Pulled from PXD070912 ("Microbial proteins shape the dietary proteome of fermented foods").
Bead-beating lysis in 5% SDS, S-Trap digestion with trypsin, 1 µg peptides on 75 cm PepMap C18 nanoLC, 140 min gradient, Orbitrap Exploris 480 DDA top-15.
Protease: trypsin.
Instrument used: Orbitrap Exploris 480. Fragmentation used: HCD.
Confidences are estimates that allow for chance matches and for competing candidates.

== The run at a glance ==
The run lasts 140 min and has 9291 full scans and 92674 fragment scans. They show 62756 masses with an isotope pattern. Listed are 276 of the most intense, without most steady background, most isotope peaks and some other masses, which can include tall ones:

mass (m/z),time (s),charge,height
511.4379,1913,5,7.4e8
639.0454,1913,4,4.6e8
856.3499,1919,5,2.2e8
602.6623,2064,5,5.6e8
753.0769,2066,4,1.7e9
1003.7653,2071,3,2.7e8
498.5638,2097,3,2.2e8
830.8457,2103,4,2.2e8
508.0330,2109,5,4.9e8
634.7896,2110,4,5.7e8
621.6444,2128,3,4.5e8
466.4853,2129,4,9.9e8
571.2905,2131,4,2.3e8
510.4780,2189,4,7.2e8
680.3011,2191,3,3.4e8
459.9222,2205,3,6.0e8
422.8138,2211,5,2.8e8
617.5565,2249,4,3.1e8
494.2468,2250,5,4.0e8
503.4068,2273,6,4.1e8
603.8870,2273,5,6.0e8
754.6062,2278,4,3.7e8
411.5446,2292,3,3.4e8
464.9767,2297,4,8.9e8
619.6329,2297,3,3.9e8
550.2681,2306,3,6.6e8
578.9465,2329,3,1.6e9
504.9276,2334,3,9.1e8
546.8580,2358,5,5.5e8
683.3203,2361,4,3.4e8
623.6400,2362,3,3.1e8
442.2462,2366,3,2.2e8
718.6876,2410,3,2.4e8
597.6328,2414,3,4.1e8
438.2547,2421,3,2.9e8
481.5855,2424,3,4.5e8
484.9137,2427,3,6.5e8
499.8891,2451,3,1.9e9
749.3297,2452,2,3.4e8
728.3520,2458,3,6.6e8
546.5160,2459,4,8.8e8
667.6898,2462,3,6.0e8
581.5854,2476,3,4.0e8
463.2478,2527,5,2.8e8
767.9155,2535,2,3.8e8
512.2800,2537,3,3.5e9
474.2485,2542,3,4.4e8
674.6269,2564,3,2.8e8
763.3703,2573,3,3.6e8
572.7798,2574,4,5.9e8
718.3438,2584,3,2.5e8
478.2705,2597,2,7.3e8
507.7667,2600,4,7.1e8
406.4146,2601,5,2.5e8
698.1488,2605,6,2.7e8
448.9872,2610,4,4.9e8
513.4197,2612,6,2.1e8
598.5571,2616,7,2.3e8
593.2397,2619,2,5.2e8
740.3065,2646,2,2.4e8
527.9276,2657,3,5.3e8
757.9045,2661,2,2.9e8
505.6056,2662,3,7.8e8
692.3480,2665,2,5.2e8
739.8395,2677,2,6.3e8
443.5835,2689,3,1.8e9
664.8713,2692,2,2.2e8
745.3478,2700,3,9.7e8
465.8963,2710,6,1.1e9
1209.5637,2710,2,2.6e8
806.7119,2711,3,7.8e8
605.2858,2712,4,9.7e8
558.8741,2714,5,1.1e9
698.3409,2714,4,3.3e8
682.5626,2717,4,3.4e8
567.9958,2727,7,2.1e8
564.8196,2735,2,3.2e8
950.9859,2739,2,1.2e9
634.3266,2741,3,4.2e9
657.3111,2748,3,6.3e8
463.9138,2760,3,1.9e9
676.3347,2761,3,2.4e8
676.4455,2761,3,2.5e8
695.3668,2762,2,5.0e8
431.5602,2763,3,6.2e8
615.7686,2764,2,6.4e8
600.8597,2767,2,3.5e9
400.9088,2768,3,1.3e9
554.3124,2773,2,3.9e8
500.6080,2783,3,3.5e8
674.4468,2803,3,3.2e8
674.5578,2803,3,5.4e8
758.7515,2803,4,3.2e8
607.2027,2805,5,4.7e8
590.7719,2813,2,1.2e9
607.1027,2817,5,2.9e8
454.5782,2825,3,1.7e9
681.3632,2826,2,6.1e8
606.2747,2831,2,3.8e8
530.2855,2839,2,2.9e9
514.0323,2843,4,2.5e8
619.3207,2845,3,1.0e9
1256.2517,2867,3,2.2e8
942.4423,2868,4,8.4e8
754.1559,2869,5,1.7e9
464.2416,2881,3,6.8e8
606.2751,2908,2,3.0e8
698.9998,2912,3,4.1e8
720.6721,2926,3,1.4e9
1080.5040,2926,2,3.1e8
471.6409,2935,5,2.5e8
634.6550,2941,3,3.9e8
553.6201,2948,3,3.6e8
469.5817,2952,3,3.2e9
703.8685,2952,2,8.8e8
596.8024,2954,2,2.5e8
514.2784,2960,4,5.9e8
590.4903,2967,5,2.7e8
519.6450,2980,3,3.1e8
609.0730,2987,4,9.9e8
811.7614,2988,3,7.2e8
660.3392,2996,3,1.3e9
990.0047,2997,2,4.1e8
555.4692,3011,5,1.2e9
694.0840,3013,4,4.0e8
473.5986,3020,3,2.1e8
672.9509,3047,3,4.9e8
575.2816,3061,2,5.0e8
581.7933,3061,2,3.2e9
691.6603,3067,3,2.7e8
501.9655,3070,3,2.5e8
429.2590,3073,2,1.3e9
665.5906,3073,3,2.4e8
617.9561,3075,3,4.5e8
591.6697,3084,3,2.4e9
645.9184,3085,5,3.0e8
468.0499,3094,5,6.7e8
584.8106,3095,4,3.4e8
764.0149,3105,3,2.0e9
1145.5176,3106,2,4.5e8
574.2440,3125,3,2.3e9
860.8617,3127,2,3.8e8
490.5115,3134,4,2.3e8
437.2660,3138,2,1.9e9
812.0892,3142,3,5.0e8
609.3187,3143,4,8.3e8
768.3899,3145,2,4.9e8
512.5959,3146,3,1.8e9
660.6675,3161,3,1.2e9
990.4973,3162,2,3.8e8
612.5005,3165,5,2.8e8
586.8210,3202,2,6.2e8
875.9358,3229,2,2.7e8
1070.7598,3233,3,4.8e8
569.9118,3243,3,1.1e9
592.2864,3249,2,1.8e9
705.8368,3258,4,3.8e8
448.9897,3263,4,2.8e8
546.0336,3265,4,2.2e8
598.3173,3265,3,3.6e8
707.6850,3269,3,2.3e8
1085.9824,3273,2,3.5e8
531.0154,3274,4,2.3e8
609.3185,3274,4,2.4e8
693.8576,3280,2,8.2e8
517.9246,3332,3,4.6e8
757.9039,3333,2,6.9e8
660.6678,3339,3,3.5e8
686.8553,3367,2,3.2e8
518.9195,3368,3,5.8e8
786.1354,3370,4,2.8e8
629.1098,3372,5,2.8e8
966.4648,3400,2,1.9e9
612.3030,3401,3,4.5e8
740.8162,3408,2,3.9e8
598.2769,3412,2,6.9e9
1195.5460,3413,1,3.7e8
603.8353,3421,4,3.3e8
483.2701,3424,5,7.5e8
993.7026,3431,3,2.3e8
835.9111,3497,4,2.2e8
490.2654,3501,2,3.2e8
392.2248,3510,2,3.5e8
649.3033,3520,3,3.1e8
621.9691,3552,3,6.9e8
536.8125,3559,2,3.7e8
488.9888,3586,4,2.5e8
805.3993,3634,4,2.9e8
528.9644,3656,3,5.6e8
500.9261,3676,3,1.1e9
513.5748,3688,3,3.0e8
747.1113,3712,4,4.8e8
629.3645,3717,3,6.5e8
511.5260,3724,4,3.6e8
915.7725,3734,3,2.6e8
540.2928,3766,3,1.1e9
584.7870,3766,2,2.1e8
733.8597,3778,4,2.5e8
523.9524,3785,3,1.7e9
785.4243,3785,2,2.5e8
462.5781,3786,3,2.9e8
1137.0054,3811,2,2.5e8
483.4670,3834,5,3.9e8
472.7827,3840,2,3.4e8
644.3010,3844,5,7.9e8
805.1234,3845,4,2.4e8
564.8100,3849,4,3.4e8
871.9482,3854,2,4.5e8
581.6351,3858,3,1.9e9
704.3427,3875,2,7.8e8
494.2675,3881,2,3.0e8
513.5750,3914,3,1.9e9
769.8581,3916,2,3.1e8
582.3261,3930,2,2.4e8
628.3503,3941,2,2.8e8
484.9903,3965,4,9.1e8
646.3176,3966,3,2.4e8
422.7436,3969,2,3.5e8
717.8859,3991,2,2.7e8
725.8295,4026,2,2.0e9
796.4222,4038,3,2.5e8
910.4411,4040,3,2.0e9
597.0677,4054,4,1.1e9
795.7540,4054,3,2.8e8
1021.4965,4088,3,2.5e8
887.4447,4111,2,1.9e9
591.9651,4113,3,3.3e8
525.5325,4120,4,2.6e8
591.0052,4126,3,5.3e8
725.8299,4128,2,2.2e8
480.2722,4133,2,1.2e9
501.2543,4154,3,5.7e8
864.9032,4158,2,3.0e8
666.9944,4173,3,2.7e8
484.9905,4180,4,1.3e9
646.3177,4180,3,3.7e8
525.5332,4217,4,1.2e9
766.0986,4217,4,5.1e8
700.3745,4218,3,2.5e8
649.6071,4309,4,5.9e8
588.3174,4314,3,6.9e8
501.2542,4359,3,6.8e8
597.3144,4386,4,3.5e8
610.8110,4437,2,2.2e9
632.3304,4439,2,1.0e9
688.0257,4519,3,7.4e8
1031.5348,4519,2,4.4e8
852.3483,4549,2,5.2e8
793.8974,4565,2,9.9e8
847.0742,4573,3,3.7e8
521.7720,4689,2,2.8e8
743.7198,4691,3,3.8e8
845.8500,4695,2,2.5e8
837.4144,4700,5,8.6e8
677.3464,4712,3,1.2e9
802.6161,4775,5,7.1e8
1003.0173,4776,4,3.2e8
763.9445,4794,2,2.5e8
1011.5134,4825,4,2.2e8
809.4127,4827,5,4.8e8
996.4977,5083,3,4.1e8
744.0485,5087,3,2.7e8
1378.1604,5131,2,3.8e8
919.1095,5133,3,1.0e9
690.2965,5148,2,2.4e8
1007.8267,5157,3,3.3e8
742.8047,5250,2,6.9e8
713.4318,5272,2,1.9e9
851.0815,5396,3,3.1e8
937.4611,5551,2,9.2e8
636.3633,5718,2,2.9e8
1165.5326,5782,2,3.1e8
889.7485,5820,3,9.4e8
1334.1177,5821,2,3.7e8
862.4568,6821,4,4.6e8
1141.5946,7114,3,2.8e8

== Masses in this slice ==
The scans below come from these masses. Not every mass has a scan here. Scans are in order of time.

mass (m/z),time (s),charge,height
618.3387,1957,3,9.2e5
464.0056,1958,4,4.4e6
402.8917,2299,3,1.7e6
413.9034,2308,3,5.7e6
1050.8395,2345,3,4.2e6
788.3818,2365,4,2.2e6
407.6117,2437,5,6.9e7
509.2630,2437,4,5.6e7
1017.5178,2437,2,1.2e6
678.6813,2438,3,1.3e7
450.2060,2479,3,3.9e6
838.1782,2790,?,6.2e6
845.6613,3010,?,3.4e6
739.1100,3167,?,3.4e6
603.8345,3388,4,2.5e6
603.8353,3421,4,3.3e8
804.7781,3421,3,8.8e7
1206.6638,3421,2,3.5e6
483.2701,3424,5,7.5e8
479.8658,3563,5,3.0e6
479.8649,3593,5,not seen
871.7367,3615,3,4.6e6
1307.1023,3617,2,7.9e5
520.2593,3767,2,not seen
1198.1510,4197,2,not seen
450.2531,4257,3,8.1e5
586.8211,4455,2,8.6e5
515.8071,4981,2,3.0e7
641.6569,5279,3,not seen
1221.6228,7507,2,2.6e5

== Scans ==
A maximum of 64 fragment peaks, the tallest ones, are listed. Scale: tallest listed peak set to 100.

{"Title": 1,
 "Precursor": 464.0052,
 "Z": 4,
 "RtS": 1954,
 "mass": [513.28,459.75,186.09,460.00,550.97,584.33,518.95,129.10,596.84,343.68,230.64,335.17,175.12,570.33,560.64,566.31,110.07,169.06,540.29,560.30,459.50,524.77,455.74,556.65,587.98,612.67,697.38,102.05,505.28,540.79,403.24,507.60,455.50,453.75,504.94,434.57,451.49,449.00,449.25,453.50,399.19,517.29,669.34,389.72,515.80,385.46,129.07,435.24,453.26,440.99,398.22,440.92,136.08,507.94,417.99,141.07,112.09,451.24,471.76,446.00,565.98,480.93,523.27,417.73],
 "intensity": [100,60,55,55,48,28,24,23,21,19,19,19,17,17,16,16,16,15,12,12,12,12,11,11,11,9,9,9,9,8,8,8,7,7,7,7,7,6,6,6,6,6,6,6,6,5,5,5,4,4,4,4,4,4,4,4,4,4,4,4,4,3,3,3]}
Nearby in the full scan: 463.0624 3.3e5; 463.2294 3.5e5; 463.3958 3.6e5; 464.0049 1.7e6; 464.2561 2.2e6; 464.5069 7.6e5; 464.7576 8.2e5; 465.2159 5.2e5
Peptide: GQIPRPRPQHPERER
Reliability: 0.99
Other candidates: nothing close
Peak annotations: 102.05 -> immonium E, 110.07 -> immonium H, 112.09 -> immonium R-NH3, 169.06 -> b2-NH3, 175.12 -> y1, 186.09 -> b2, 230.64 -> y3(2+), 335.17 -> y5-NH3(2+), 343.68 -> y5(2+), 403.24 -> b7(2+), 434.57 -> y10(3+), 459.50 -> precursor-H2O(4+), 459.75 -> precursor-NH3(4+), 460.00 -> precursor-NH3(4+) 13C, 515.80 -> b9(2+), 517.29 -> b13(3+), 518.95 -> y12(3+), 524.77 -> y8(2+), 556.65 -> y13(3+), 560.30 -> b14(3+), 560.64 -> b14(3+) 13C, 584.33 -> b10(2+), 669.34 -> y5-NH3, 697.38 -> b12(2+)

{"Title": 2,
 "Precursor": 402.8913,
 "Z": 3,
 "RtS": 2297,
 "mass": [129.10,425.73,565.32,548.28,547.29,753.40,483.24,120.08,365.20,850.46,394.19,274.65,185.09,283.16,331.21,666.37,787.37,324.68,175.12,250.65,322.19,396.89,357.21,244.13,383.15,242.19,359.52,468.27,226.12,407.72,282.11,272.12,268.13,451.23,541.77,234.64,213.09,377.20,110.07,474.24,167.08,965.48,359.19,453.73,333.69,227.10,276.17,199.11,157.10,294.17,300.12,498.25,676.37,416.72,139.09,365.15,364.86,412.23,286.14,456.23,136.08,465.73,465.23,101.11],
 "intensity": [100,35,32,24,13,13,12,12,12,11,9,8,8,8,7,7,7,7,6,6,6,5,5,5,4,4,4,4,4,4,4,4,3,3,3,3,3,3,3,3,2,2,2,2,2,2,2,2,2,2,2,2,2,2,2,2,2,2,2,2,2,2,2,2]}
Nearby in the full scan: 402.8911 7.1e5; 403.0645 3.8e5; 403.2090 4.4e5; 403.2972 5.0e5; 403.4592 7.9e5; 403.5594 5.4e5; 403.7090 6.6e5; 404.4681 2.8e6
Peptide: IKDPSTPHGVR
Reliability: 0.99
Other candidates: nothing close
Peak annotations: 101.11 -> immonium K, 110.07 -> immonium H, 129.10 -> internal GV-CO, 157.10 -> internal GV, 167.08 -> internal PS-H2O, 175.12 -> y1, 185.09 -> internal PS, 199.11 -> internal TP, 213.09 -> internal DP, 234.64 -> y4(2+), 242.19 -> b2, 244.13 -> internal KD, 268.13 -> internal PST-H2O, 282.11 -> internal DPS-H2O, 283.16 -> y5(2+), 286.14 -> internal PST, 300.12 -> internal DPS, 324.68 -> y6-H2O(2+), 331.21 -> y3, 333.69 -> y6(2+), 357.21 -> b3, 365.20 -> y10(3+), 377.20 -> y7(2+), 396.89 -> precursor-H2O(3+), 416.72 -> y8-H2O(2+), 425.73 -> y8(2+), 468.27 -> y4, 474.24 -> y9-H2O(2+), 483.24 -> y9(2+), 547.29 -> y10(2+), 565.32 -> y5, 666.37 -> y6, 753.40 -> y7, 850.46 -> y8, 965.48 -> y9

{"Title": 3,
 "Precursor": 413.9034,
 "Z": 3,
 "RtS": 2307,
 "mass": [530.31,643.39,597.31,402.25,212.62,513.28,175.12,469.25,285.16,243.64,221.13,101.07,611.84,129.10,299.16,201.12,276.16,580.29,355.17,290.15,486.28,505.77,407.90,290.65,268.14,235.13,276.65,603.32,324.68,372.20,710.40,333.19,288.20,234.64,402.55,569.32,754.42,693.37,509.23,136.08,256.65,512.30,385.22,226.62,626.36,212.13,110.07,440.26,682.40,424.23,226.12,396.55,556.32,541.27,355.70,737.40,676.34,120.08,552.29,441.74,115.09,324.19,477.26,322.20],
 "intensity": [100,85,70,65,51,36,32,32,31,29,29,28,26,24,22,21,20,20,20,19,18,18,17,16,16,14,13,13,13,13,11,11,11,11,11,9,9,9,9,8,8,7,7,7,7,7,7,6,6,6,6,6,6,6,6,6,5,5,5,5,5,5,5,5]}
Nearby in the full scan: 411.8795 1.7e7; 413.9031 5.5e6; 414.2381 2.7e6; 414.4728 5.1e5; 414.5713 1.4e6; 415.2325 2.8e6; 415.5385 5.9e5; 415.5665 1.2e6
Peptide: QRSPQLQNLR
Reliability: 0.99
Other candidates: nothing close
Peak annotations: 101.07 -> a1, 175.12 -> y1, 226.12 -> internal PQ, 226.62 -> b4-NH3(2+), 235.13 -> b4(2+), 268.14 -> b2-NH3, 288.20 -> y2, 290.15 -> b5-H2O(2+), 290.65 -> b5-NH3(2+), 299.16 -> b5(2+), 322.20 -> y5(2+), 355.17 -> b3-NH3, 355.70 -> b6(2+), 372.20 -> b3, 385.22 -> y3-NH3, 402.25 -> y3, 407.90 -> precursor-H2O(3+), 469.25 -> b4, 512.30 -> y4-H2O, 513.28 -> y4-NH3, 530.31 -> y4, 556.32 -> y9(2+), 569.32 -> a5, 580.29 -> b5-NH3, 597.31 -> b5, 626.36 -> y5-NH3, 643.39 -> y5, 682.40 -> a6, 693.37 -> b6-NH3, 710.40 -> b6, 754.42 -> y6-NH3

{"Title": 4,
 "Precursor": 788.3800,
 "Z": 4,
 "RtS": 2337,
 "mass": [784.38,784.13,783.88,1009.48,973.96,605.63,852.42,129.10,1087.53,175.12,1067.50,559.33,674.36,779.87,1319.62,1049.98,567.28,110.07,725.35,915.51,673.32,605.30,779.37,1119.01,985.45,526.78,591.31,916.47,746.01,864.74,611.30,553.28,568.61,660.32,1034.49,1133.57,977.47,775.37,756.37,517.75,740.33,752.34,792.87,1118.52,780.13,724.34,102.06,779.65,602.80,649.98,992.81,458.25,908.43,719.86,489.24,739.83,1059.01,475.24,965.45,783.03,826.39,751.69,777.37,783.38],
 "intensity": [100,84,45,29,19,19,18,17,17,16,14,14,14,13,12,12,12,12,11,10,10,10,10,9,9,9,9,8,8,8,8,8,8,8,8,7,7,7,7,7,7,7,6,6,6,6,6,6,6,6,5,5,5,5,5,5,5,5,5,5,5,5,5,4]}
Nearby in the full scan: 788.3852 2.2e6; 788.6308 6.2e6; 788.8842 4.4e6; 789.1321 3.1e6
Peptide: EKDRDFSVGVADQHQQEEHQLDQQKR
Reliability: 0.98
Other candidates: nothing close
Peak annotations: 102.06 -> a1, 110.07 -> immonium H, 175.12 -> y1, 458.25 -> y7(2+), 489.24 -> b8(2+), 517.75 -> b9(2+), 526.78 -> y8(2+), 559.33 -> y4, 567.28 -> b10(2+), 568.61 -> y13(3+), 591.31 -> y9(2+), 602.80 -> b11(2+), 611.30 -> y14(3+), 660.32 -> b12(2+), 673.32 -> y16(3+), 674.36 -> y5, 719.86 -> y11(2+), 724.34 -> b13(2+), 725.35 -> y18(3+), 746.01 -> b19(3+), 775.37 -> y12-NH3(2+), 783.88 -> y12(2+), 784.13 -> precursor-NH3(4+), 784.38 -> precursor-NH3(4+) 13C, 792.87 -> b14(2+), 826.39 -> b21(3+), 852.42 -> y13(2+), 864.74 -> b22(3+), 915.51 -> y7, 965.45 -> y15-NH3(2+), 973.96 -> y15(2+), 977.47 -> b8, 985.45 -> b17(2+), 992.81 -> b25(3+), 1009.48 -> y16(2+), 1034.49 -> b9, 1049.98 -> b18(2+), 1059.01 -> y17(2+), 1087.53 -> y18(2+), 1118.52 -> b19(2+), 1119.01 -> b19(2+) 13C, 1133.57 -> b10, 1319.62 -> b12

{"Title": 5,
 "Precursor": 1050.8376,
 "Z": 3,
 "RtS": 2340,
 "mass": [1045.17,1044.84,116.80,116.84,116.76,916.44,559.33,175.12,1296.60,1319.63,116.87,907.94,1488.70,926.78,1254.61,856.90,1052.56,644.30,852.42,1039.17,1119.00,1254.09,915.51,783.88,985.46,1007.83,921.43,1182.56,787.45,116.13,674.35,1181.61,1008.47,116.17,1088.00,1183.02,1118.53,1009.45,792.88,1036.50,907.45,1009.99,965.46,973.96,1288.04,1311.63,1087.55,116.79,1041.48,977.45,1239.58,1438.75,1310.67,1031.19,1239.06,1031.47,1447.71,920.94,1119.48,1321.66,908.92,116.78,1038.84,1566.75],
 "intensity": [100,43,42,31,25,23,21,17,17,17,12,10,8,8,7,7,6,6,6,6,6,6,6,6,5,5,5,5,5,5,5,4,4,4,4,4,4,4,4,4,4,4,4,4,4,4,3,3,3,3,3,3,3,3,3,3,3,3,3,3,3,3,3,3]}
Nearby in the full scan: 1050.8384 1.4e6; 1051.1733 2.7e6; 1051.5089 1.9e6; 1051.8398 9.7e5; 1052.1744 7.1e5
The same neutral mass as scan 4, in a different charge state and at about the same time. The peaks in common include that scan's b19(2+), y1, y4, y5, y7, y12(2+), y13(2+) and y15(2+).
Peptide: EKDRDFSVGVADQHQQEEHQLDQQKR
Reliability: 0.99
Other candidates: nothing close
Peak annotations: 175.12 -> y1, 559.33 -> y4, 644.30 -> b5, 674.35 -> y5, 783.88 -> y12(2+), 787.45 -> y6, 792.88 -> b14(2+), 852.42 -> y13(2+), 856.90 -> b15(2+), 907.45 -> y14-H2O(2+), 907.94 -> y14-NH3(2+), 915.51 -> y7, 916.44 -> y14(2+), 920.94 -> b16(2+), 926.78 -> y23(3+), 965.46 -> y15-NH3(2+), 973.96 -> y15(2+), 977.45 -> b8, 985.46 -> b17(2+), 1007.83 -> y25(3+), 1041.48 -> b18-NH3(2+), 1044.84 -> precursor-H2O(3+), 1045.17 -> precursor-NH3(3+), 1052.56 -> y8, 1118.53 -> b19(2+), 1181.61 -> y9, 1239.06 -> b21(2+), 1254.09 -> y21(2+), 1296.60 -> b22(2+), 1310.67 -> y10, 1311.63 -> y22(2+), 1319.63 -> b12, 1447.71 -> b13, 1488.70 -> b25(2+), 1566.75 -> y12

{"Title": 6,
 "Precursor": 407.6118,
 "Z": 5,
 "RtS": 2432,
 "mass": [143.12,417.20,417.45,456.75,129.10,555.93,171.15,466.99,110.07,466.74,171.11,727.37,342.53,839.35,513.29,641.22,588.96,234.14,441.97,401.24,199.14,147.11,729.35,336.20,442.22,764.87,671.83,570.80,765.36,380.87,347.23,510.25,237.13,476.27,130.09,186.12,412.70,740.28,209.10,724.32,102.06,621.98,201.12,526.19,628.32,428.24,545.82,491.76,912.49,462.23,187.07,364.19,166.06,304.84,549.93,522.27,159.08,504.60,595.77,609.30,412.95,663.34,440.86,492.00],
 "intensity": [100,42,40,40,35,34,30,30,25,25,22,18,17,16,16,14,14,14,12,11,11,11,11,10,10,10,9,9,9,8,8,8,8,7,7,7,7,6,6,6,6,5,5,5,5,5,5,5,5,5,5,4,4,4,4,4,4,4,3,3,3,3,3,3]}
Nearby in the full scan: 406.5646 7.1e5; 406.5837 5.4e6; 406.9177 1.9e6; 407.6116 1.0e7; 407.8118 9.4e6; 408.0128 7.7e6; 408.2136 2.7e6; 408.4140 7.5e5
Peptide: AVVVHADSDDLGKGGHELSK
Reliability: 0.99
Other candidates: nothing close
Peak annotations: 102.06 -> immonium E, 110.07 -> immonium H, 129.10 -> y1-H2O, 130.09 -> y1-NH3, 143.12 -> a2, 147.11 -> y1, 159.08 -> internal AD-CO, 171.11 -> b2, 171.15 -> internal VV-CO, 186.12 -> internal GK, 187.07 -> internal AD, 199.14 -> internal VV, 201.12 -> internal LS, 209.10 -> internal HA, 234.14 -> y2, 237.13 -> internal VH, 304.84 -> y9(3+), 336.20 -> internal VVH, 342.53 -> y10(3+), 347.23 -> y3, 364.19 -> y7(2+), 380.87 -> y11(3+), 428.24 -> y8(2+), 456.75 -> y9(2+), 476.27 -> y4, 510.25 -> y15(3+), 513.29 -> y10(2+), 555.93 -> y16(3+), 570.80 -> y11(2+), 588.96 -> y17(3+), 621.98 -> y18(3+), 628.32 -> y12(2+), 671.83 -> y13(2+), 727.37 -> y7, 729.35 -> y14(2+), 764.87 -> y15(2+), 912.49 -> y9

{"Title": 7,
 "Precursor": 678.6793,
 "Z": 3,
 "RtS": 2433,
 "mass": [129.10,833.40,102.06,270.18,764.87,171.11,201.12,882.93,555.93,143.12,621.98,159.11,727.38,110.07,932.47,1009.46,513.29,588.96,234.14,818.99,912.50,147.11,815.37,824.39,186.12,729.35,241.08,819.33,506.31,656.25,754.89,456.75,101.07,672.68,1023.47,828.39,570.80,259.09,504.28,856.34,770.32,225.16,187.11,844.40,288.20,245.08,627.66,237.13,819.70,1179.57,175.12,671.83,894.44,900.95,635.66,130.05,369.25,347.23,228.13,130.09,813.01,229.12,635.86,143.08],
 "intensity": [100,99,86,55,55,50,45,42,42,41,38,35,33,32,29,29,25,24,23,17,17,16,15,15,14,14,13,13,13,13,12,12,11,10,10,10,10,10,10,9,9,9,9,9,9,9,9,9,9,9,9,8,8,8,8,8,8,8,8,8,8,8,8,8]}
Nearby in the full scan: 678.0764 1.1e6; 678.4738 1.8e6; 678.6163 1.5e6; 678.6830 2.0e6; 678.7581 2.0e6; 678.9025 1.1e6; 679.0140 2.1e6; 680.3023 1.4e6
The same neutral mass as scan 6, in a different charge state and at about the same time. Shared peaks include scan 6's y9(2+), y10(2+), y11(2+), y13(2+), y14(2+), y15(2+), y17(3+) and y18(3+).
Peptide: AVVVHADSDDLGKGGHELSK
Reliability: 0.99
Other candidates: nothing close
Peak annotations: 102.06 -> immonium E, 110.07 -> immonium H, 129.10 -> y1-H2O, 130.09 -> y1-NH3, 143.12 -> a2, 147.11 -> y1, 171.11 -> b2, 186.12 -> internal GK, 201.12 -> internal LS, 229.12 -> internal DL, 234.14 -> y2, 237.13 -> internal VH, 270.18 -> b3, 347.23 -> y3, 369.25 -> b4, 456.75 -> y9(2+), 504.28 -> y10-H2O(2+), 506.31 -> b5, 513.29 -> y10(2+), 570.80 -> y11(2+), 588.96 -> y17(3+), 621.98 -> y18(3+), 671.83 -> y13(2+), 672.68 -> precursor-H2O(3+), 727.38 -> y7, 729.35 -> y14(2+), 764.87 -> y15(2+), 824.39 -> y16-H2O(2+), 833.40 -> y16(2+), 844.40 -> b17(2+), 882.93 -> y17(2+), 894.44 -> b9, 900.95 -> b18(2+), 912.50 -> y9, 932.47 -> y18(2+), 1009.46 -> b10, 1179.57 -> b12

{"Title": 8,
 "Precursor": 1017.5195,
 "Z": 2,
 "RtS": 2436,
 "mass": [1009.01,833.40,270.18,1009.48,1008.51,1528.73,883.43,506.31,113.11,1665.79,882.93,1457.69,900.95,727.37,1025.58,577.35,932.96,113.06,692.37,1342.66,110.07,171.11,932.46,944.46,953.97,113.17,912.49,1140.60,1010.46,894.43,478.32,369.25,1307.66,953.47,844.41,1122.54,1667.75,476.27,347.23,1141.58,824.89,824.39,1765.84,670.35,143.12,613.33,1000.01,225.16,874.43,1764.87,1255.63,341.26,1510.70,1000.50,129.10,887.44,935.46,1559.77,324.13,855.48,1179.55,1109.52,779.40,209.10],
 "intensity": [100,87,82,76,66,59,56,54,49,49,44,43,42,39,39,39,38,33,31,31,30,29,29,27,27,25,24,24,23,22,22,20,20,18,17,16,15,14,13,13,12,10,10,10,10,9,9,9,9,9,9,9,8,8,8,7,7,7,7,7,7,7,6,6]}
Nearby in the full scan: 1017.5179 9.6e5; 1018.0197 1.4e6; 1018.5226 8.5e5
The same neutral mass as scan 6, at another charge and at about the same time. The peaks in common include scan 6's b2, y3, y4, y7 and y9.
Peptide: AVVVHADSDDLGKGGHELSK
Reliability: 0.99
Other candidates: nothing close
Peak annotations: 110.07 -> immonium H, 129.10 -> y1-H2O, 143.12 -> a2, 171.11 -> b2, 209.10 -> internal HA, 270.18 -> b3, 324.13 -> internal HAD, 341.26 -> a4, 347.23 -> y3, 369.25 -> b4, 476.27 -> y4, 478.32 -> a5, 506.31 -> b5, 577.35 -> b6, 613.33 -> y5, 670.35 -> y6, 692.37 -> b7, 727.37 -> y7, 779.40 -> b8, 824.39 -> y16-H2O(2+), 824.89 -> y16-NH3(2+), 833.40 -> y16(2+), 844.41 -> b17(2+), 882.93 -> y17(2+), 883.43 -> y17(2+) 13C, 894.43 -> b9, 900.95 -> b18(2+), 912.49 -> y9, 932.46 -> y18(2+), 932.96 -> y18(2+) 13C, 935.46 -> b19-H2O(2+), 944.46 -> b19(2+), 1008.51 -> precursor-H2O(2+), 1009.01 -> precursor-NH3(2+), 1025.58 -> y10, 1122.54 -> b11, 1140.60 -> y11, 1255.63 -> y12, 1307.66 -> b13, 1342.66 -> y13, 1457.69 -> y14, 1510.70 -> y15-H2O, 1528.73 -> y15, 1665.79 -> y16, 1764.87 -> y17

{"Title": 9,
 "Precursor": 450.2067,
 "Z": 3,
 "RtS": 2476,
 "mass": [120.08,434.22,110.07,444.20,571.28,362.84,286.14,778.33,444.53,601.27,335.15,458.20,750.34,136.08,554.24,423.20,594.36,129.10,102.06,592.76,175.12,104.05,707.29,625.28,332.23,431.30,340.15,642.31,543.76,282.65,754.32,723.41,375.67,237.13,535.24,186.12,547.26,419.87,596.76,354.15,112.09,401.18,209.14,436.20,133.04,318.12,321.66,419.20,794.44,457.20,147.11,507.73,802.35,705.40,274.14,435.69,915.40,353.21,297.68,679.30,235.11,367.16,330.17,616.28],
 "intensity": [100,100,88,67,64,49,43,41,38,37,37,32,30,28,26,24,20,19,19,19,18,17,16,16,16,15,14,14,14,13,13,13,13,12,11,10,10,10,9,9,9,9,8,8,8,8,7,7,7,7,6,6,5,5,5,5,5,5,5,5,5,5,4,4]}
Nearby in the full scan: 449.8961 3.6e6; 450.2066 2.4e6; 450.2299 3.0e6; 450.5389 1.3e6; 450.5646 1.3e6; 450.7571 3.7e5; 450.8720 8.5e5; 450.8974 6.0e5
Peptide: FDRQC[+57.0215]AHVC[+57.0215]R
Reliability: 0.99
Other candidates: nothing close
Peak annotations: 110.07 -> immonium H, 112.09 -> immonium R-NH3, 120.08 -> immonium F, 133.04 -> immonium C(cam), 175.12 -> y1, 209.14 -> internal HV-CO, 235.11 -> a2, 237.13 -> internal HV, 274.14 -> b4(2+), 286.14 -> y4(2+), 318.12 -> y2-NH3, 321.66 -> y5(2+), 335.15 -> y2, 354.15 -> b5(2+), 362.84 -> y8(3+), 401.18 -> y9(3+), 419.20 -> b3, 434.22 -> y3, 444.20 -> precursor-H2O(3+), 444.53 -> precursor-NH3(3+), 457.20 -> y7-NH3(2+), 458.20 -> b7(2+), 507.73 -> b8(2+), 535.24 -> y8-NH3(2+), 543.76 -> y8(2+), 547.26 -> b4, 571.28 -> y4, 592.76 -> y9-NH3(2+), 601.27 -> y9(2+), 642.31 -> y5, 679.30 -> a5, 707.29 -> b5, 750.34 -> a6, 778.33 -> b6, 802.35 -> y6

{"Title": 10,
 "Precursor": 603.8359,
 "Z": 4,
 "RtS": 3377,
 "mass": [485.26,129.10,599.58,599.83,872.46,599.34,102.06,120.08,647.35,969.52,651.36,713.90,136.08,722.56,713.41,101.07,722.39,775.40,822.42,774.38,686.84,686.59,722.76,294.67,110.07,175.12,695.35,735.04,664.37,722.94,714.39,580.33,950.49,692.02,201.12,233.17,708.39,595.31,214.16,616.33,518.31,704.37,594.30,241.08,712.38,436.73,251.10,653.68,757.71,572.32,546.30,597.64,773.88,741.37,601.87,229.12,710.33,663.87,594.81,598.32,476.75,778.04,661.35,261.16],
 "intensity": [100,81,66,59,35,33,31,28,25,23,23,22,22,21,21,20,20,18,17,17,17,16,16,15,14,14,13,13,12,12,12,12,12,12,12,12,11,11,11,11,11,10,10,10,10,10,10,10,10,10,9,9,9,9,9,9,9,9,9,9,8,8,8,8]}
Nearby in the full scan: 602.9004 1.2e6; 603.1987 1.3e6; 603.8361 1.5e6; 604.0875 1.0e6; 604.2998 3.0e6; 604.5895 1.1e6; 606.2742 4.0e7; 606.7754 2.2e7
Peptide: QIKNNNPFKFLVPPQESQKR
Reliability: 0.90
Other candidates: nothing close
Peak annotations: 101.07 -> a1, 102.06 -> immonium E, 120.08 -> immonium F, 175.12 -> y1, 214.16 -> a2, 233.17 -> internal FL-CO, 261.16 -> internal FL, 436.73 -> y7(2+), 476.75 -> y8-NH3(2+), 485.26 -> y8(2+), 518.31 -> y4, 599.34 -> precursor-H2O(4+), 599.58 -> precursor-NH3(4+), 599.83 -> precursor-NH3(4+) 13C, 616.33 -> b10(2+), 647.35 -> y5, 661.35 -> b17(3+), 663.87 -> b11-H2O(2+), 664.37 -> b11-NH3(2+), 695.35 -> b6-NH3, 712.38 -> b6, 713.41 -> b12-H2O(2+), 713.90 -> b12-NH3(2+), 775.40 -> y6, 872.46 -> y7, 969.52 -> y8

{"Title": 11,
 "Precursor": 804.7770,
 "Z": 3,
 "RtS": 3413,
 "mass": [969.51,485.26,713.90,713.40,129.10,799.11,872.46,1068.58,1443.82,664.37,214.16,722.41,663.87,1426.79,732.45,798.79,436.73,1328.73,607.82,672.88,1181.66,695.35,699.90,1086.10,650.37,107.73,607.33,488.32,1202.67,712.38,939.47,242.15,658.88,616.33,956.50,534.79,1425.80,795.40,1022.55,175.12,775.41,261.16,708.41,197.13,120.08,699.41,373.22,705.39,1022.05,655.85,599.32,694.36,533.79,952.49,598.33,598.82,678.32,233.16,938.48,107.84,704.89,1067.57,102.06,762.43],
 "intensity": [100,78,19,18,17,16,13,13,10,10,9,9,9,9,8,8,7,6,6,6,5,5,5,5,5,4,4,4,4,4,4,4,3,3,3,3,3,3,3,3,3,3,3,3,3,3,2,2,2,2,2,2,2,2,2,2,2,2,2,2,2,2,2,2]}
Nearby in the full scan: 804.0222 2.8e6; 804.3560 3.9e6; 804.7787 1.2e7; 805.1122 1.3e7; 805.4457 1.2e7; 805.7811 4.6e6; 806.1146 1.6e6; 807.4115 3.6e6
The same neutral mass as scan 10, at another charge. Shared peaks include scan 10's b6, b10(2+), y1, y6, y7, y7(2+), y8 and y8(2+).
Peptide: QIKNNNPFKFLVPPQESQKR
Reliability: 0.99
Other candidates: nothing close
Peak annotations: 102.06 -> immonium E, 120.08 -> immonium F, 175.12 -> y1, 197.13 -> internal VP, 214.16 -> a2, 233.16 -> internal FL-CO, 242.15 -> b2, 261.16 -> internal FL, 373.22 -> internal PFK, 436.73 -> y7(2+), 485.26 -> y8(2+), 488.32 -> internal KFLV, 533.79 -> b9-H2O(2+), 534.79 -> y9(2+), 598.33 -> b5, 607.33 -> b10-H2O(2+), 607.82 -> b10-NH3(2+), 616.33 -> b10(2+), 663.87 -> b11-H2O(2+), 664.37 -> b11-NH3(2+), 672.88 -> b11(2+), 694.36 -> b6-H2O, 695.35 -> b6-NH3, 712.38 -> b6, 713.40 -> b12-H2O(2+), 713.90 -> b12-H2O(2+) 13C, 722.41 -> b12(2+), 732.45 -> internal PFKFLV, 775.41 -> y6, 799.11 -> precursor-NH3(3+), 872.46 -> y7, 938.48 -> b8-H2O, 939.47 -> b8-NH3, 952.49 -> y8-NH3, 956.50 -> b8, 969.51 -> y8, 1022.05 -> y17(2+), 1022.55 -> y17(2+) 13C, 1067.57 -> b9-NH3, 1068.58 -> y9, 1086.10 -> y18(2+), 1181.66 -> y10, 1328.73 -> y11, 1425.80 -> b12-H2O, 1426.79 -> b12-NH3, 1443.82 -> b12

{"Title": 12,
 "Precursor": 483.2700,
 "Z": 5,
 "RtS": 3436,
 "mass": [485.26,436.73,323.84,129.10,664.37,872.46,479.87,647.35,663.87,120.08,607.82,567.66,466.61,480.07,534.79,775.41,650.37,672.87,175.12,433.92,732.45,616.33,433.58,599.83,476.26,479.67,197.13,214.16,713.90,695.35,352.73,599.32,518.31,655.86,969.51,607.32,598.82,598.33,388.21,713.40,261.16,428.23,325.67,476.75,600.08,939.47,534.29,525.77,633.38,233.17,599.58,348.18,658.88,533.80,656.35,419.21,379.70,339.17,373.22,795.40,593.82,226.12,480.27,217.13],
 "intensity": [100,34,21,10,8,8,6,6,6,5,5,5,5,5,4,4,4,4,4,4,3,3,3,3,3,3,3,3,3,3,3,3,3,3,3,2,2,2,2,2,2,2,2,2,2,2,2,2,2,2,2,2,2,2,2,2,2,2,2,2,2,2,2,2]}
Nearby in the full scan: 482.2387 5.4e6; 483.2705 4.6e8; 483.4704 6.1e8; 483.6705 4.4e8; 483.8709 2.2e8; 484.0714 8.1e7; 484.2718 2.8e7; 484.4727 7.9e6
Same neutral mass as scan 10, in a different charge state. The peaks in common include scan 10's y1, y4, y5, y6, y7, y7(2+), y8 and y8(2+).
Peptide: QIKNNNPFKFLVPPQESQKR
Reliability: 0.99
Other candidates: nothing close
Peak annotations: 120.08 -> immonium F, 175.12 -> y1, 197.13 -> internal VP, 214.16 -> a2, 226.12 -> internal PQ, 233.17 -> internal FL-CO, 261.16 -> internal FL, 323.84 -> y8(3+), 348.18 -> b6-NH3(2+), 373.22 -> internal PFK, 379.70 -> y6-NH3(2+), 388.21 -> y6(2+), 436.73 -> y7(2+), 476.75 -> y8-NH3(2+), 479.67 -> precursor-H2O(5+), 479.87 -> precursor-NH3(5+), 480.07 -> precursor-NH3(5+) 13C, 480.27 -> precursor-NH3(5+) 13C2, 485.26 -> y8(2+), 518.31 -> y4, 533.80 -> b9-H2O(2+), 534.29 -> b9-NH3(2+), 534.79 -> y9(2+), 567.66 -> y14(3+), 598.33 -> b5, 607.82 -> b10-NH3(2+), 616.33 -> b10(2+), 647.35 -> y5, 663.87 -> b11-H2O(2+), 664.37 -> b11-NH3(2+), 672.87 -> b11(2+), 695.35 -> b6-NH3, 713.40 -> b12-H2O(2+), 713.90 -> b12-NH3(2+), 732.45 -> internal PFKFLV, 775.41 -> y6, 872.46 -> y7, 939.47 -> b8-NH3, 969.51 -> y8

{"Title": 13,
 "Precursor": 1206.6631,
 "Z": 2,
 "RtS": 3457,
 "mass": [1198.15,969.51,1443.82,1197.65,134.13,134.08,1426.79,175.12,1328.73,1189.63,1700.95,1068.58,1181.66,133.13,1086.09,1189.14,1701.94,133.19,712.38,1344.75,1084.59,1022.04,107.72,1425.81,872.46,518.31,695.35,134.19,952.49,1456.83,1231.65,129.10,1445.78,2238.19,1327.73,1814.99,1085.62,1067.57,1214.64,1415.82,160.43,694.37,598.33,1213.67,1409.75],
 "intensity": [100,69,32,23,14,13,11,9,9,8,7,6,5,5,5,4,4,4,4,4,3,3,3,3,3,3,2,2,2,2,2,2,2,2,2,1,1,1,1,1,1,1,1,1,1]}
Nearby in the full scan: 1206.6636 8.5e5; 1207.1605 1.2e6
Same neutral mass as scan 12, in a different charge state and at about the same time. Shared peaks include scan 12's b5, y1, y4, y7 and y8.
Peptide: QIKNNNPFKFLVPPQESQKR
Reliability: 0.99
Other candidates: nothing close
Peak annotations: 175.12 -> y1, 518.31 -> y4, 598.33 -> b5, 694.37 -> b6-H2O, 695.35 -> b6-NH3, 712.38 -> b6, 872.46 -> y7, 952.49 -> y8-NH3, 969.51 -> y8, 1022.04 -> y17(2+), 1067.57 -> b9-NH3, 1068.58 -> y9, 1084.59 -> b9, 1086.09 -> y18(2+), 1181.66 -> y10, 1197.65 -> precursor-H2O(2+), 1198.15 -> precursor-NH3(2+), 1214.64 -> b10-NH3, 1231.65 -> b10, 1328.73 -> y11, 1344.75 -> b11, 1415.82 -> a12, 1425.81 -> b12-H2O, 1426.79 -> b12-NH3, 1443.82 -> b12, 1456.83 -> y12, 1700.95 -> y14, 1814.99 -> y15, 2238.19 -> b19

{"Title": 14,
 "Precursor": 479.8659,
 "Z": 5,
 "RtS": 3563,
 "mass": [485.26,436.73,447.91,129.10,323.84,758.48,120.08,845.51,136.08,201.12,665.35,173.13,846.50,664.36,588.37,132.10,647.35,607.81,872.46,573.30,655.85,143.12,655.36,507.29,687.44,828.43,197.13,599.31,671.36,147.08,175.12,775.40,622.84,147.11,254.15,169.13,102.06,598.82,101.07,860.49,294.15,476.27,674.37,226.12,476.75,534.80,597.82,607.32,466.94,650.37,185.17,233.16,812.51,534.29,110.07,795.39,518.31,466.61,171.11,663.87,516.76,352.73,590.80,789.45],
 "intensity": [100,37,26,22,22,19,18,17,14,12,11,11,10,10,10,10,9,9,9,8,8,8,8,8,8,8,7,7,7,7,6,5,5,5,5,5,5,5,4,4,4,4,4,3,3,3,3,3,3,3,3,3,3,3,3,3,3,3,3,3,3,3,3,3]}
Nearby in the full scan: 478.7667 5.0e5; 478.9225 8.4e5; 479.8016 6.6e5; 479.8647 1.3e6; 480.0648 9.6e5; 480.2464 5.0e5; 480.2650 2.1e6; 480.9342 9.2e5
Compared with scan 11, the neutral mass is about 17.02 Da lighter. Recurring here: scan 11's y1, y6, y7, y7(2+), y8(2+) and y9(2+). Moved by the same mass, divided by the ion's charge: that scan's b10(2+) to 607.81, b11(2+) to 664.36.
Peptide: [-17.0265]-QIKNNNPFKFLVPPQESQKR
Reliability: 0.90
Other candidates: nothing close
Peak annotations: 101.07 -> immonium Q, 102.06 -> immonium E, 120.08 -> immonium F, 175.12 -> y1, 197.13 -> a2, 226.12 -> internal PQ, 323.84 -> y8(3+), 436.73 -> y7(2+), 476.27 -> b12(3+), 476.75 -> y8-NH3(2+), 485.26 -> y8(2+), 518.31 -> y4, 534.29 -> b9(2+), 534.80 -> y9(2+), 598.82 -> b10-H2O(2+), 599.31 -> b10-NH3(2+), 607.81 -> b10(2+), 647.35 -> y5, 655.36 -> b11-H2O(2+), 655.85 -> b11-NH3(2+), 664.36 -> b11(2+), 775.40 -> y6, 872.46 -> y7

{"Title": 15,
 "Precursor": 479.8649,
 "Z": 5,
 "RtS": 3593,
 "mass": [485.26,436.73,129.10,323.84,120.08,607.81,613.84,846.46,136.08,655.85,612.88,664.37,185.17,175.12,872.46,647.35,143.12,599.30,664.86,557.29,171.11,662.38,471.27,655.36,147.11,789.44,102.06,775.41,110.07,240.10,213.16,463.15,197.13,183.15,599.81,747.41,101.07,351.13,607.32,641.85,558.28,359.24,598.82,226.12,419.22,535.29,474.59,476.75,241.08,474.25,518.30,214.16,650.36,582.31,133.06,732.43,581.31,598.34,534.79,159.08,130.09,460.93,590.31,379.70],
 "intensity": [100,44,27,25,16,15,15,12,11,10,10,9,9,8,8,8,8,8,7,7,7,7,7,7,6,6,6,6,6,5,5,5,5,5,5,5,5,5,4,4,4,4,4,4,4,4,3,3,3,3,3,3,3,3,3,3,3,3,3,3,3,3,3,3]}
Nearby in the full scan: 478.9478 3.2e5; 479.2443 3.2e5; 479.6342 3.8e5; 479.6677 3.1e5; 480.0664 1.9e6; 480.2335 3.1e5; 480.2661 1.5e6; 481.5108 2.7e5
The same precursor as scan 14. The peaks in common include scan 14's y4, y5, y6, y7, y7(2+), y8(2+), y8(3+) and y9(2+).
Peptide: [-17.0265]-QIKNNNPFKFLVPPQESQKR
Reliability: 0.99
Other candidates: nothing close
Peak annotations: 101.07 -> immonium Q, 102.06 -> immonium E, 120.08 -> immonium F, 175.12 -> y1, 185.17 -> internal LV-CO, 197.13 -> a2, 213.16 -> internal LV, 226.12 -> internal PQ, 323.84 -> y8(3+), 379.70 -> y6-NH3(2+), 436.73 -> y7(2+), 476.75 -> y8-NH3(2+), 485.26 -> y8(2+), 518.30 -> y4, 534.79 -> y9(2+), 535.29 -> y9(2+) 13C, 581.31 -> b5, 598.82 -> b10-H2O(2+), 599.30 -> b10-NH3(2+), 647.35 -> y5, 655.36 -> b11-H2O(2+), 655.85 -> b11-NH3(2+), 664.37 -> b11(2+), 775.41 -> y6, 872.46 -> y7

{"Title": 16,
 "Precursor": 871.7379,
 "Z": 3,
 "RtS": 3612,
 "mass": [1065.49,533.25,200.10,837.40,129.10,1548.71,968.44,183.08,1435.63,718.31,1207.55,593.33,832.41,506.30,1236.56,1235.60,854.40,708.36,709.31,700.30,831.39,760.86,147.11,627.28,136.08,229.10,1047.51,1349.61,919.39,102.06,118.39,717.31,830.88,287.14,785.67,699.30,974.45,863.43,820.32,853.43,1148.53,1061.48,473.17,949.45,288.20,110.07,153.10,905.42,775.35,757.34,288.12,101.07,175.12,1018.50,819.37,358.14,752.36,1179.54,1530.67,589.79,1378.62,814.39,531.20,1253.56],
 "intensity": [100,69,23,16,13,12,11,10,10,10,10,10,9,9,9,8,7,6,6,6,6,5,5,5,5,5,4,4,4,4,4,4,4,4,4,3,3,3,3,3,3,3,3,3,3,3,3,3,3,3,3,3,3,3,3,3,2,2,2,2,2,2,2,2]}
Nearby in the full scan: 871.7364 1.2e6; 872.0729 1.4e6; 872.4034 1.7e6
Peptide: AQSDESVKESSTEGLPMEDSPYVK
Reliability: 0.99
Other candidates: nothing close
Peak annotations: 101.07 -> immonium Q, 102.06 -> immonium E, 129.10 -> y1-H2O, 136.08 -> immonium Y, 147.11 -> y1, 183.08 -> b2-NH3, 200.10 -> b2, 229.10 -> internal PM, 287.14 -> b3, 288.12 -> internal TEG, 358.14 -> internal PME, 473.17 -> internal PMED, 506.30 -> y4, 533.25 -> y9(2+), 589.79 -> y10(2+), 593.33 -> y5, 699.30 -> b7-H2O, 708.36 -> y6, 709.31 -> b14-H2O(2+), 717.31 -> b7, 718.31 -> b14(2+), 837.40 -> y7, 968.44 -> y8, 974.45 -> b9, 1061.48 -> b10, 1065.49 -> y9, 1207.55 -> y22(2+), 1235.60 -> y11, 1435.63 -> b14, 1548.71 -> b15

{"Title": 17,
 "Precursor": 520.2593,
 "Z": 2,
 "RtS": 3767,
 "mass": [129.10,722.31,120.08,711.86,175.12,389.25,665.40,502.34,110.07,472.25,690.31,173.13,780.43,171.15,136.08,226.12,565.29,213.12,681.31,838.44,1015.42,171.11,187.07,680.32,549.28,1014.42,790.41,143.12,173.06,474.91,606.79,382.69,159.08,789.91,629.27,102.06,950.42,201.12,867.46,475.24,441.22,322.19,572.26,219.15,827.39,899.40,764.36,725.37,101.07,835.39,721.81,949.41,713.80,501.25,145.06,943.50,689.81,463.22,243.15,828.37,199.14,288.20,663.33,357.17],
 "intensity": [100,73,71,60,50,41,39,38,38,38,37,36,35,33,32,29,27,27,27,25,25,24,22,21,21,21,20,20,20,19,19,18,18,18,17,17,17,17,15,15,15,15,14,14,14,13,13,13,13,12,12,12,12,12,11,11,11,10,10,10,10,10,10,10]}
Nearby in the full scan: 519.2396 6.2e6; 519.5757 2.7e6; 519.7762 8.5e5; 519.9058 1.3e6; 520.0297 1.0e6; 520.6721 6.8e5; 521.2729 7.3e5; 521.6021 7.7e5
Peptide: DGSDYITLR
Reliability: 0.99
Other candidates: nothing close
Peak annotations: 136.08 -> immonium Y, 145.06 -> a2, 173.06 -> b2, 175.12 -> y1, 288.20 -> y2, 389.25 -> y3, 502.34 -> y4, 665.40 -> y5, 780.43 -> y6, 867.46 -> y7

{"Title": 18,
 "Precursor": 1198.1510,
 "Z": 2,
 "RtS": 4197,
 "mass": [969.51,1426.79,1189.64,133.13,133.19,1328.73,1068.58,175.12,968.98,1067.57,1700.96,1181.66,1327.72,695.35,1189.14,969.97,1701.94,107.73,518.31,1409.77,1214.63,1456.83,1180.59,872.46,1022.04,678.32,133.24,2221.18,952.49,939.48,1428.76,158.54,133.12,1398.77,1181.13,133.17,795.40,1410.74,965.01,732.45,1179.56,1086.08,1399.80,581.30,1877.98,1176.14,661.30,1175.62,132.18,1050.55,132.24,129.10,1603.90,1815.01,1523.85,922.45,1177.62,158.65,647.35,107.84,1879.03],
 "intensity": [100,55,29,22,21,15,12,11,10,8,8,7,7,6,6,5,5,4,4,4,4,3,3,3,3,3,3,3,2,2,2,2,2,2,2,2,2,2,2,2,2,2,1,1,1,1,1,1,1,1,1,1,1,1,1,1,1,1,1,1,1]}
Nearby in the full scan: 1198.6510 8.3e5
Same neutral mass as scan 15, at another charge, but 10 min later. Recurring here: that scan's b5, y1, y4, y5 and y7.
Peptide: [-17.0265]-QIKNNNPFKFLVPPQESQKR
Reliability: 0.99
Other candidates: nothing close
Peak annotations: 175.12 -> y1, 518.31 -> y4, 581.30 -> b5, 647.35 -> y5, 678.32 -> b6-NH3, 695.35 -> b6, 732.45 -> internal PFKFLV, 872.46 -> y7, 922.45 -> b8-NH3, 939.48 -> b8, 952.49 -> y8-NH3, 965.01 -> y16(2+), 969.51 -> y8, 1022.04 -> y17(2+), 1067.57 -> b9, 1068.58 -> y9, 1181.66 -> y10, 1189.14 -> precursor-H2O(2+), 1189.64 -> precursor-NH3(2+), 1214.63 -> b10, 1327.72 -> b11, 1328.73 -> y11, 1409.77 -> b12-NH3, 1426.79 -> b12, 1456.83 -> y12, 1523.85 -> b13, 1603.90 -> y13, 1700.96 -> y14, 1815.01 -> y15, 1877.98 -> b16, 2221.18 -> b19

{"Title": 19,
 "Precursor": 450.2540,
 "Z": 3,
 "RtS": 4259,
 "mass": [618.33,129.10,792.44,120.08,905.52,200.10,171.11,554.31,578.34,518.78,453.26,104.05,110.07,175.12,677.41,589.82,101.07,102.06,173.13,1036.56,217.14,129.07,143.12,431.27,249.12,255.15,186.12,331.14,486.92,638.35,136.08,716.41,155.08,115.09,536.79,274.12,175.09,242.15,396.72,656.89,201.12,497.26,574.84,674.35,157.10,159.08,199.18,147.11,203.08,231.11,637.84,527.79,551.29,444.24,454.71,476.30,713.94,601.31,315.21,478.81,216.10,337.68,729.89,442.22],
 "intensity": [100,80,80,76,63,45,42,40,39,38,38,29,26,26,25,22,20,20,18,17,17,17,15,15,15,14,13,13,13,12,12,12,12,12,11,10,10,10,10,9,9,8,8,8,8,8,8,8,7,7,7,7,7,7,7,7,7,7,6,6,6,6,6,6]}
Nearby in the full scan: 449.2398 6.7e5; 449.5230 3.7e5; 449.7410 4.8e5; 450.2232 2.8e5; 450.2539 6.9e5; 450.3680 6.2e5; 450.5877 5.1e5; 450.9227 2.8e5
Peptide: IGAAMLDVFKQR
Reliability: 0.99
Other candidates: nothing close
Peak annotations: 101.07 -> immonium Q, 104.05 -> immonium M, 120.08 -> immonium F, 129.07 -> internal GA, 143.12 -> a2, 171.11 -> b2, 175.09 -> internal AM-CO, 175.12 -> y1, 200.10 -> internal GAA, 203.08 -> internal AM, 242.15 -> b3, 274.12 -> internal AAM, 331.14 -> internal GAAM, 396.72 -> y6(2+), 431.27 -> y3, 453.26 -> y7(2+), 518.78 -> y8(2+), 554.31 -> y9(2+), 578.34 -> y4, 589.82 -> y10(2+), 618.33 -> y11(2+), 677.41 -> y5, 792.44 -> y6, 905.52 -> y7, 1036.56 -> y8

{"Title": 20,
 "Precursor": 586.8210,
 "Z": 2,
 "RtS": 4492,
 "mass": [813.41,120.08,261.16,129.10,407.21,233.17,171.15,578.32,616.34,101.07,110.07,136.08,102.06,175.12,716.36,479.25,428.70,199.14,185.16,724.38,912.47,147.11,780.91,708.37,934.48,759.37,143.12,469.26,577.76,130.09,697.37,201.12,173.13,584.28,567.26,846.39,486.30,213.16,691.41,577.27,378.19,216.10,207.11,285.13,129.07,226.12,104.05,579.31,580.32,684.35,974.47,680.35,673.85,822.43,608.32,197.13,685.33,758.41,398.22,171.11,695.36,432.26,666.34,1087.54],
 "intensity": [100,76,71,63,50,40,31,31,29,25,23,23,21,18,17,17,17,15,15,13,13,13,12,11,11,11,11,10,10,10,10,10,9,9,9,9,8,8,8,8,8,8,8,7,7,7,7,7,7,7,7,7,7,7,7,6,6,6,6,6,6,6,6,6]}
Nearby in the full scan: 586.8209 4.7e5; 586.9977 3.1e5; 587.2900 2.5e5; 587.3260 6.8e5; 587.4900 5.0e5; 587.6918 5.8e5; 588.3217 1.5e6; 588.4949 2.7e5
Peptide: unidentified
Some peaks fit a peptide that may have been co-isolated: HFLAQSFNTNEDIAEKLQSPDDERK/5 at m/z 587.29, with 147.11 -> y1, 285.13 -> b2, 398.22 -> b3, 432.26 -> y3, 469.26 -> b4, 684.35 -> b6, 759.37 -> y6, 846.39 -> y7, 1087.54 -> y9

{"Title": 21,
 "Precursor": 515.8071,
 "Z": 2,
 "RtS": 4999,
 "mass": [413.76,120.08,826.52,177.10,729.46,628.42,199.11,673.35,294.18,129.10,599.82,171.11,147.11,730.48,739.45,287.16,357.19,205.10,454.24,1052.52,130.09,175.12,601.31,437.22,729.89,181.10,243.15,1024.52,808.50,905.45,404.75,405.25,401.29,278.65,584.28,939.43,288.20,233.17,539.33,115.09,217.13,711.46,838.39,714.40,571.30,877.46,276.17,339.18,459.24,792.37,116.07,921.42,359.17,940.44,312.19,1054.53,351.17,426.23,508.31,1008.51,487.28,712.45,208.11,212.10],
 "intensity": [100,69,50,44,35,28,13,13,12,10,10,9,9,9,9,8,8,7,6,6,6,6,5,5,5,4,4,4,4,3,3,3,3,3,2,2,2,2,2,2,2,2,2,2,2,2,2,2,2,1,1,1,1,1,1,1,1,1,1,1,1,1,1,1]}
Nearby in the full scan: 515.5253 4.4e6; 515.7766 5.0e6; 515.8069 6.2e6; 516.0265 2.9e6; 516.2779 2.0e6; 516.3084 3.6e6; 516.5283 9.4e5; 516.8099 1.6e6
Peptide: GFPTINILR
Reliability: 0.90
Other candidates: nothing close
Peak annotations: 120.08 -> immonium F, 171.11 -> internal PT-CO, 175.12 -> y1, 177.10 -> a2, 181.10 -> internal PT-H2O, 199.11 -> internal PT, 205.10 -> b2, 288.20 -> y2, 312.19 -> internal PTI, 401.29 -> y3, 404.75 -> y7-H2O(2+), 405.25 -> y7-NH3(2+), 413.76 -> y7(2+), 426.23 -> internal PTIN, 628.42 -> y5, 711.46 -> y6-H2O, 729.46 -> y6, 808.50 -> y7-H2O, 826.52 -> y7
Likely interfering peptide: NKNPFLFGSNRFETLFK/4 at m/z 515.53, with 147.11 -> y1, 243.15 -> b2, 294.18 -> y2, 357.19 -> b3, 454.24 -> b4, 508.31 -> y4, 601.31 -> b5

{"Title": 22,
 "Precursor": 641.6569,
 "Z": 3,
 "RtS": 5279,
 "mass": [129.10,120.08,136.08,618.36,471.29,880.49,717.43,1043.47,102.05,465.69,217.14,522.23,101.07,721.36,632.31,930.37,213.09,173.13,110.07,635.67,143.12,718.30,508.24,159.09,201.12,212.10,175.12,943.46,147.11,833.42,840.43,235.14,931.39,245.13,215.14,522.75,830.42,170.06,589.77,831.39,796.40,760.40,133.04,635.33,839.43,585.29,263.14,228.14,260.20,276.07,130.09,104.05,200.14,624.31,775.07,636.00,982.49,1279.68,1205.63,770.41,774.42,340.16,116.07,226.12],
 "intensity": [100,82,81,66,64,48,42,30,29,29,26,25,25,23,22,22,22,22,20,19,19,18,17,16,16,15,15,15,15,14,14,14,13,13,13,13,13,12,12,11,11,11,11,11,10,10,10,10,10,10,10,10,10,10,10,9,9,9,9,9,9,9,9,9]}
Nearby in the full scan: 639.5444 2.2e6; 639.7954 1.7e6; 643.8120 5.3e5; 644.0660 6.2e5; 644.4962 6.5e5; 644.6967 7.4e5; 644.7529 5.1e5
Peptide: PDFKDDPDLYVFPNLK
Reliability: 0.99
Other candidates: nothing close
Peak annotations: 120.08 -> immonium F, 129.10 -> y1-H2O, 130.09 -> y1-NH3, 136.08 -> immonium Y, 147.11 -> y1, 200.14 -> internal NL-CO, 212.10 -> internal PN, 213.09 -> b2, 228.14 -> internal NL, 235.14 -> internal YV-CO, 260.20 -> y2, 263.14 -> internal YV, 465.69 -> b8(2+), 471.29 -> y4, 522.23 -> b9(2+), 618.36 -> y5, 717.43 -> y6, 718.30 -> b6, 880.49 -> y7, 1043.47 -> b9

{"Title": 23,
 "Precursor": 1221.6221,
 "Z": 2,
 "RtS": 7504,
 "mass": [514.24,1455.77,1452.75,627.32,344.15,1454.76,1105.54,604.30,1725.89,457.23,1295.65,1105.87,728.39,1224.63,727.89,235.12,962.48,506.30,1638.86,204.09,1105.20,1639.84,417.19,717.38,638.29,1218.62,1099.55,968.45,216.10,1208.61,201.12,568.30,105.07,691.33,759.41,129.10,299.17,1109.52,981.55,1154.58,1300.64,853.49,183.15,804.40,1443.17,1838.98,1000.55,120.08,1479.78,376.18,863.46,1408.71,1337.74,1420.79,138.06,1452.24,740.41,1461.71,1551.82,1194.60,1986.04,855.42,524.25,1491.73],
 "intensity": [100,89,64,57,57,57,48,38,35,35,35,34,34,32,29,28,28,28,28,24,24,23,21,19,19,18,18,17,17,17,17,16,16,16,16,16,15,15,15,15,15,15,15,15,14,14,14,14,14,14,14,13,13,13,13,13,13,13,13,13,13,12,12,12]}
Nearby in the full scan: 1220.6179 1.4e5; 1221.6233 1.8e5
Peptide: DLDIFLSSVDINEGALLLPHFN
Reliability: 0.90
Other candidates: nothing close
Peak annotations: 120.08 -> immonium F, 201.12 -> a2, 235.12 -> internal PH, 344.15 -> b3, 376.18 -> internal DIF, 417.19 -> y3, 457.23 -> b4, 514.24 -> y4, 604.30 -> b5, 627.32 -> y5, 717.38 -> b6, 740.41 -> y6, 804.40 -> b7, 853.49 -> y7, 863.46 -> y16(2+), 981.55 -> y9, 1105.54 -> b10, 1218.62 -> b11, 1224.63 -> y11, 1337.74 -> y12, 1452.75 -> y13, 1461.71 -> b13, 1551.82 -> y14, 1638.86 -> y15, 1725.89 -> y16, 1838.98 -> y17, 1986.04 -> y18

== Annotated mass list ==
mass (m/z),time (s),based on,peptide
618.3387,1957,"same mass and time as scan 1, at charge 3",GQIPRPRPQHPERER
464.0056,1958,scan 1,GQIPRPRPQHPERER
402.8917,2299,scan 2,IKDPSTPHGVR
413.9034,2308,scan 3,QRSPQLQNLR
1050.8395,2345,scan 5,EKDRDFSVGVADQHQQEEHQLDQQKR
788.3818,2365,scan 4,EKDRDFSVGVADQHQQEEHQLDQQKR
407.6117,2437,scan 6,AVVVHADSDDLGKGGHELSK
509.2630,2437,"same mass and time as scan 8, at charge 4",AVVVHADSDDLGKGGHELSK
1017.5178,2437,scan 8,AVVVHADSDDLGKGGHELSK
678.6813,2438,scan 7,AVVVHADSDDLGKGGHELSK
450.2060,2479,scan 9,FDRQC[+57.0215]AHVC[+57.0215]R
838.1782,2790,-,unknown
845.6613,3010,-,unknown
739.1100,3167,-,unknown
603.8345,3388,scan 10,QIKNNNPFKFLVPPQESQKR
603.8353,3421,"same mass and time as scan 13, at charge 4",QIKNNNPFKFLVPPQESQKR
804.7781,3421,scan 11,QIKNNNPFKFLVPPQESQKR
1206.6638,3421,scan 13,QIKNNNPFKFLVPPQESQKR
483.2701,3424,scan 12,QIKNNNPFKFLVPPQESQKR
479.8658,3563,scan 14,[-17.0265]-QIKNNNPFKFLVPPQESQKR
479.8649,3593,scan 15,[-17.0265]-QIKNNNPFKFLVPPQESQKR
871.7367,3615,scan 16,AQSDESVKESSTEGLPMEDSPYVK
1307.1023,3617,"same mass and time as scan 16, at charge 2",AQSDESVKESSTEGLPMEDSPYVK
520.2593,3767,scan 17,DGSDYITLR
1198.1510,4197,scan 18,[-17.0265]-QIKNNNPFKFLVPPQESQKR
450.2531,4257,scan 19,IGAAMLDVFKQR
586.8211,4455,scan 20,unknown
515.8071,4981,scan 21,GFPTINILR
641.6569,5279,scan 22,PDFKDDPDLYVFPNLK
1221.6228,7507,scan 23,DLDIFLSSVDINEGALLLPHFN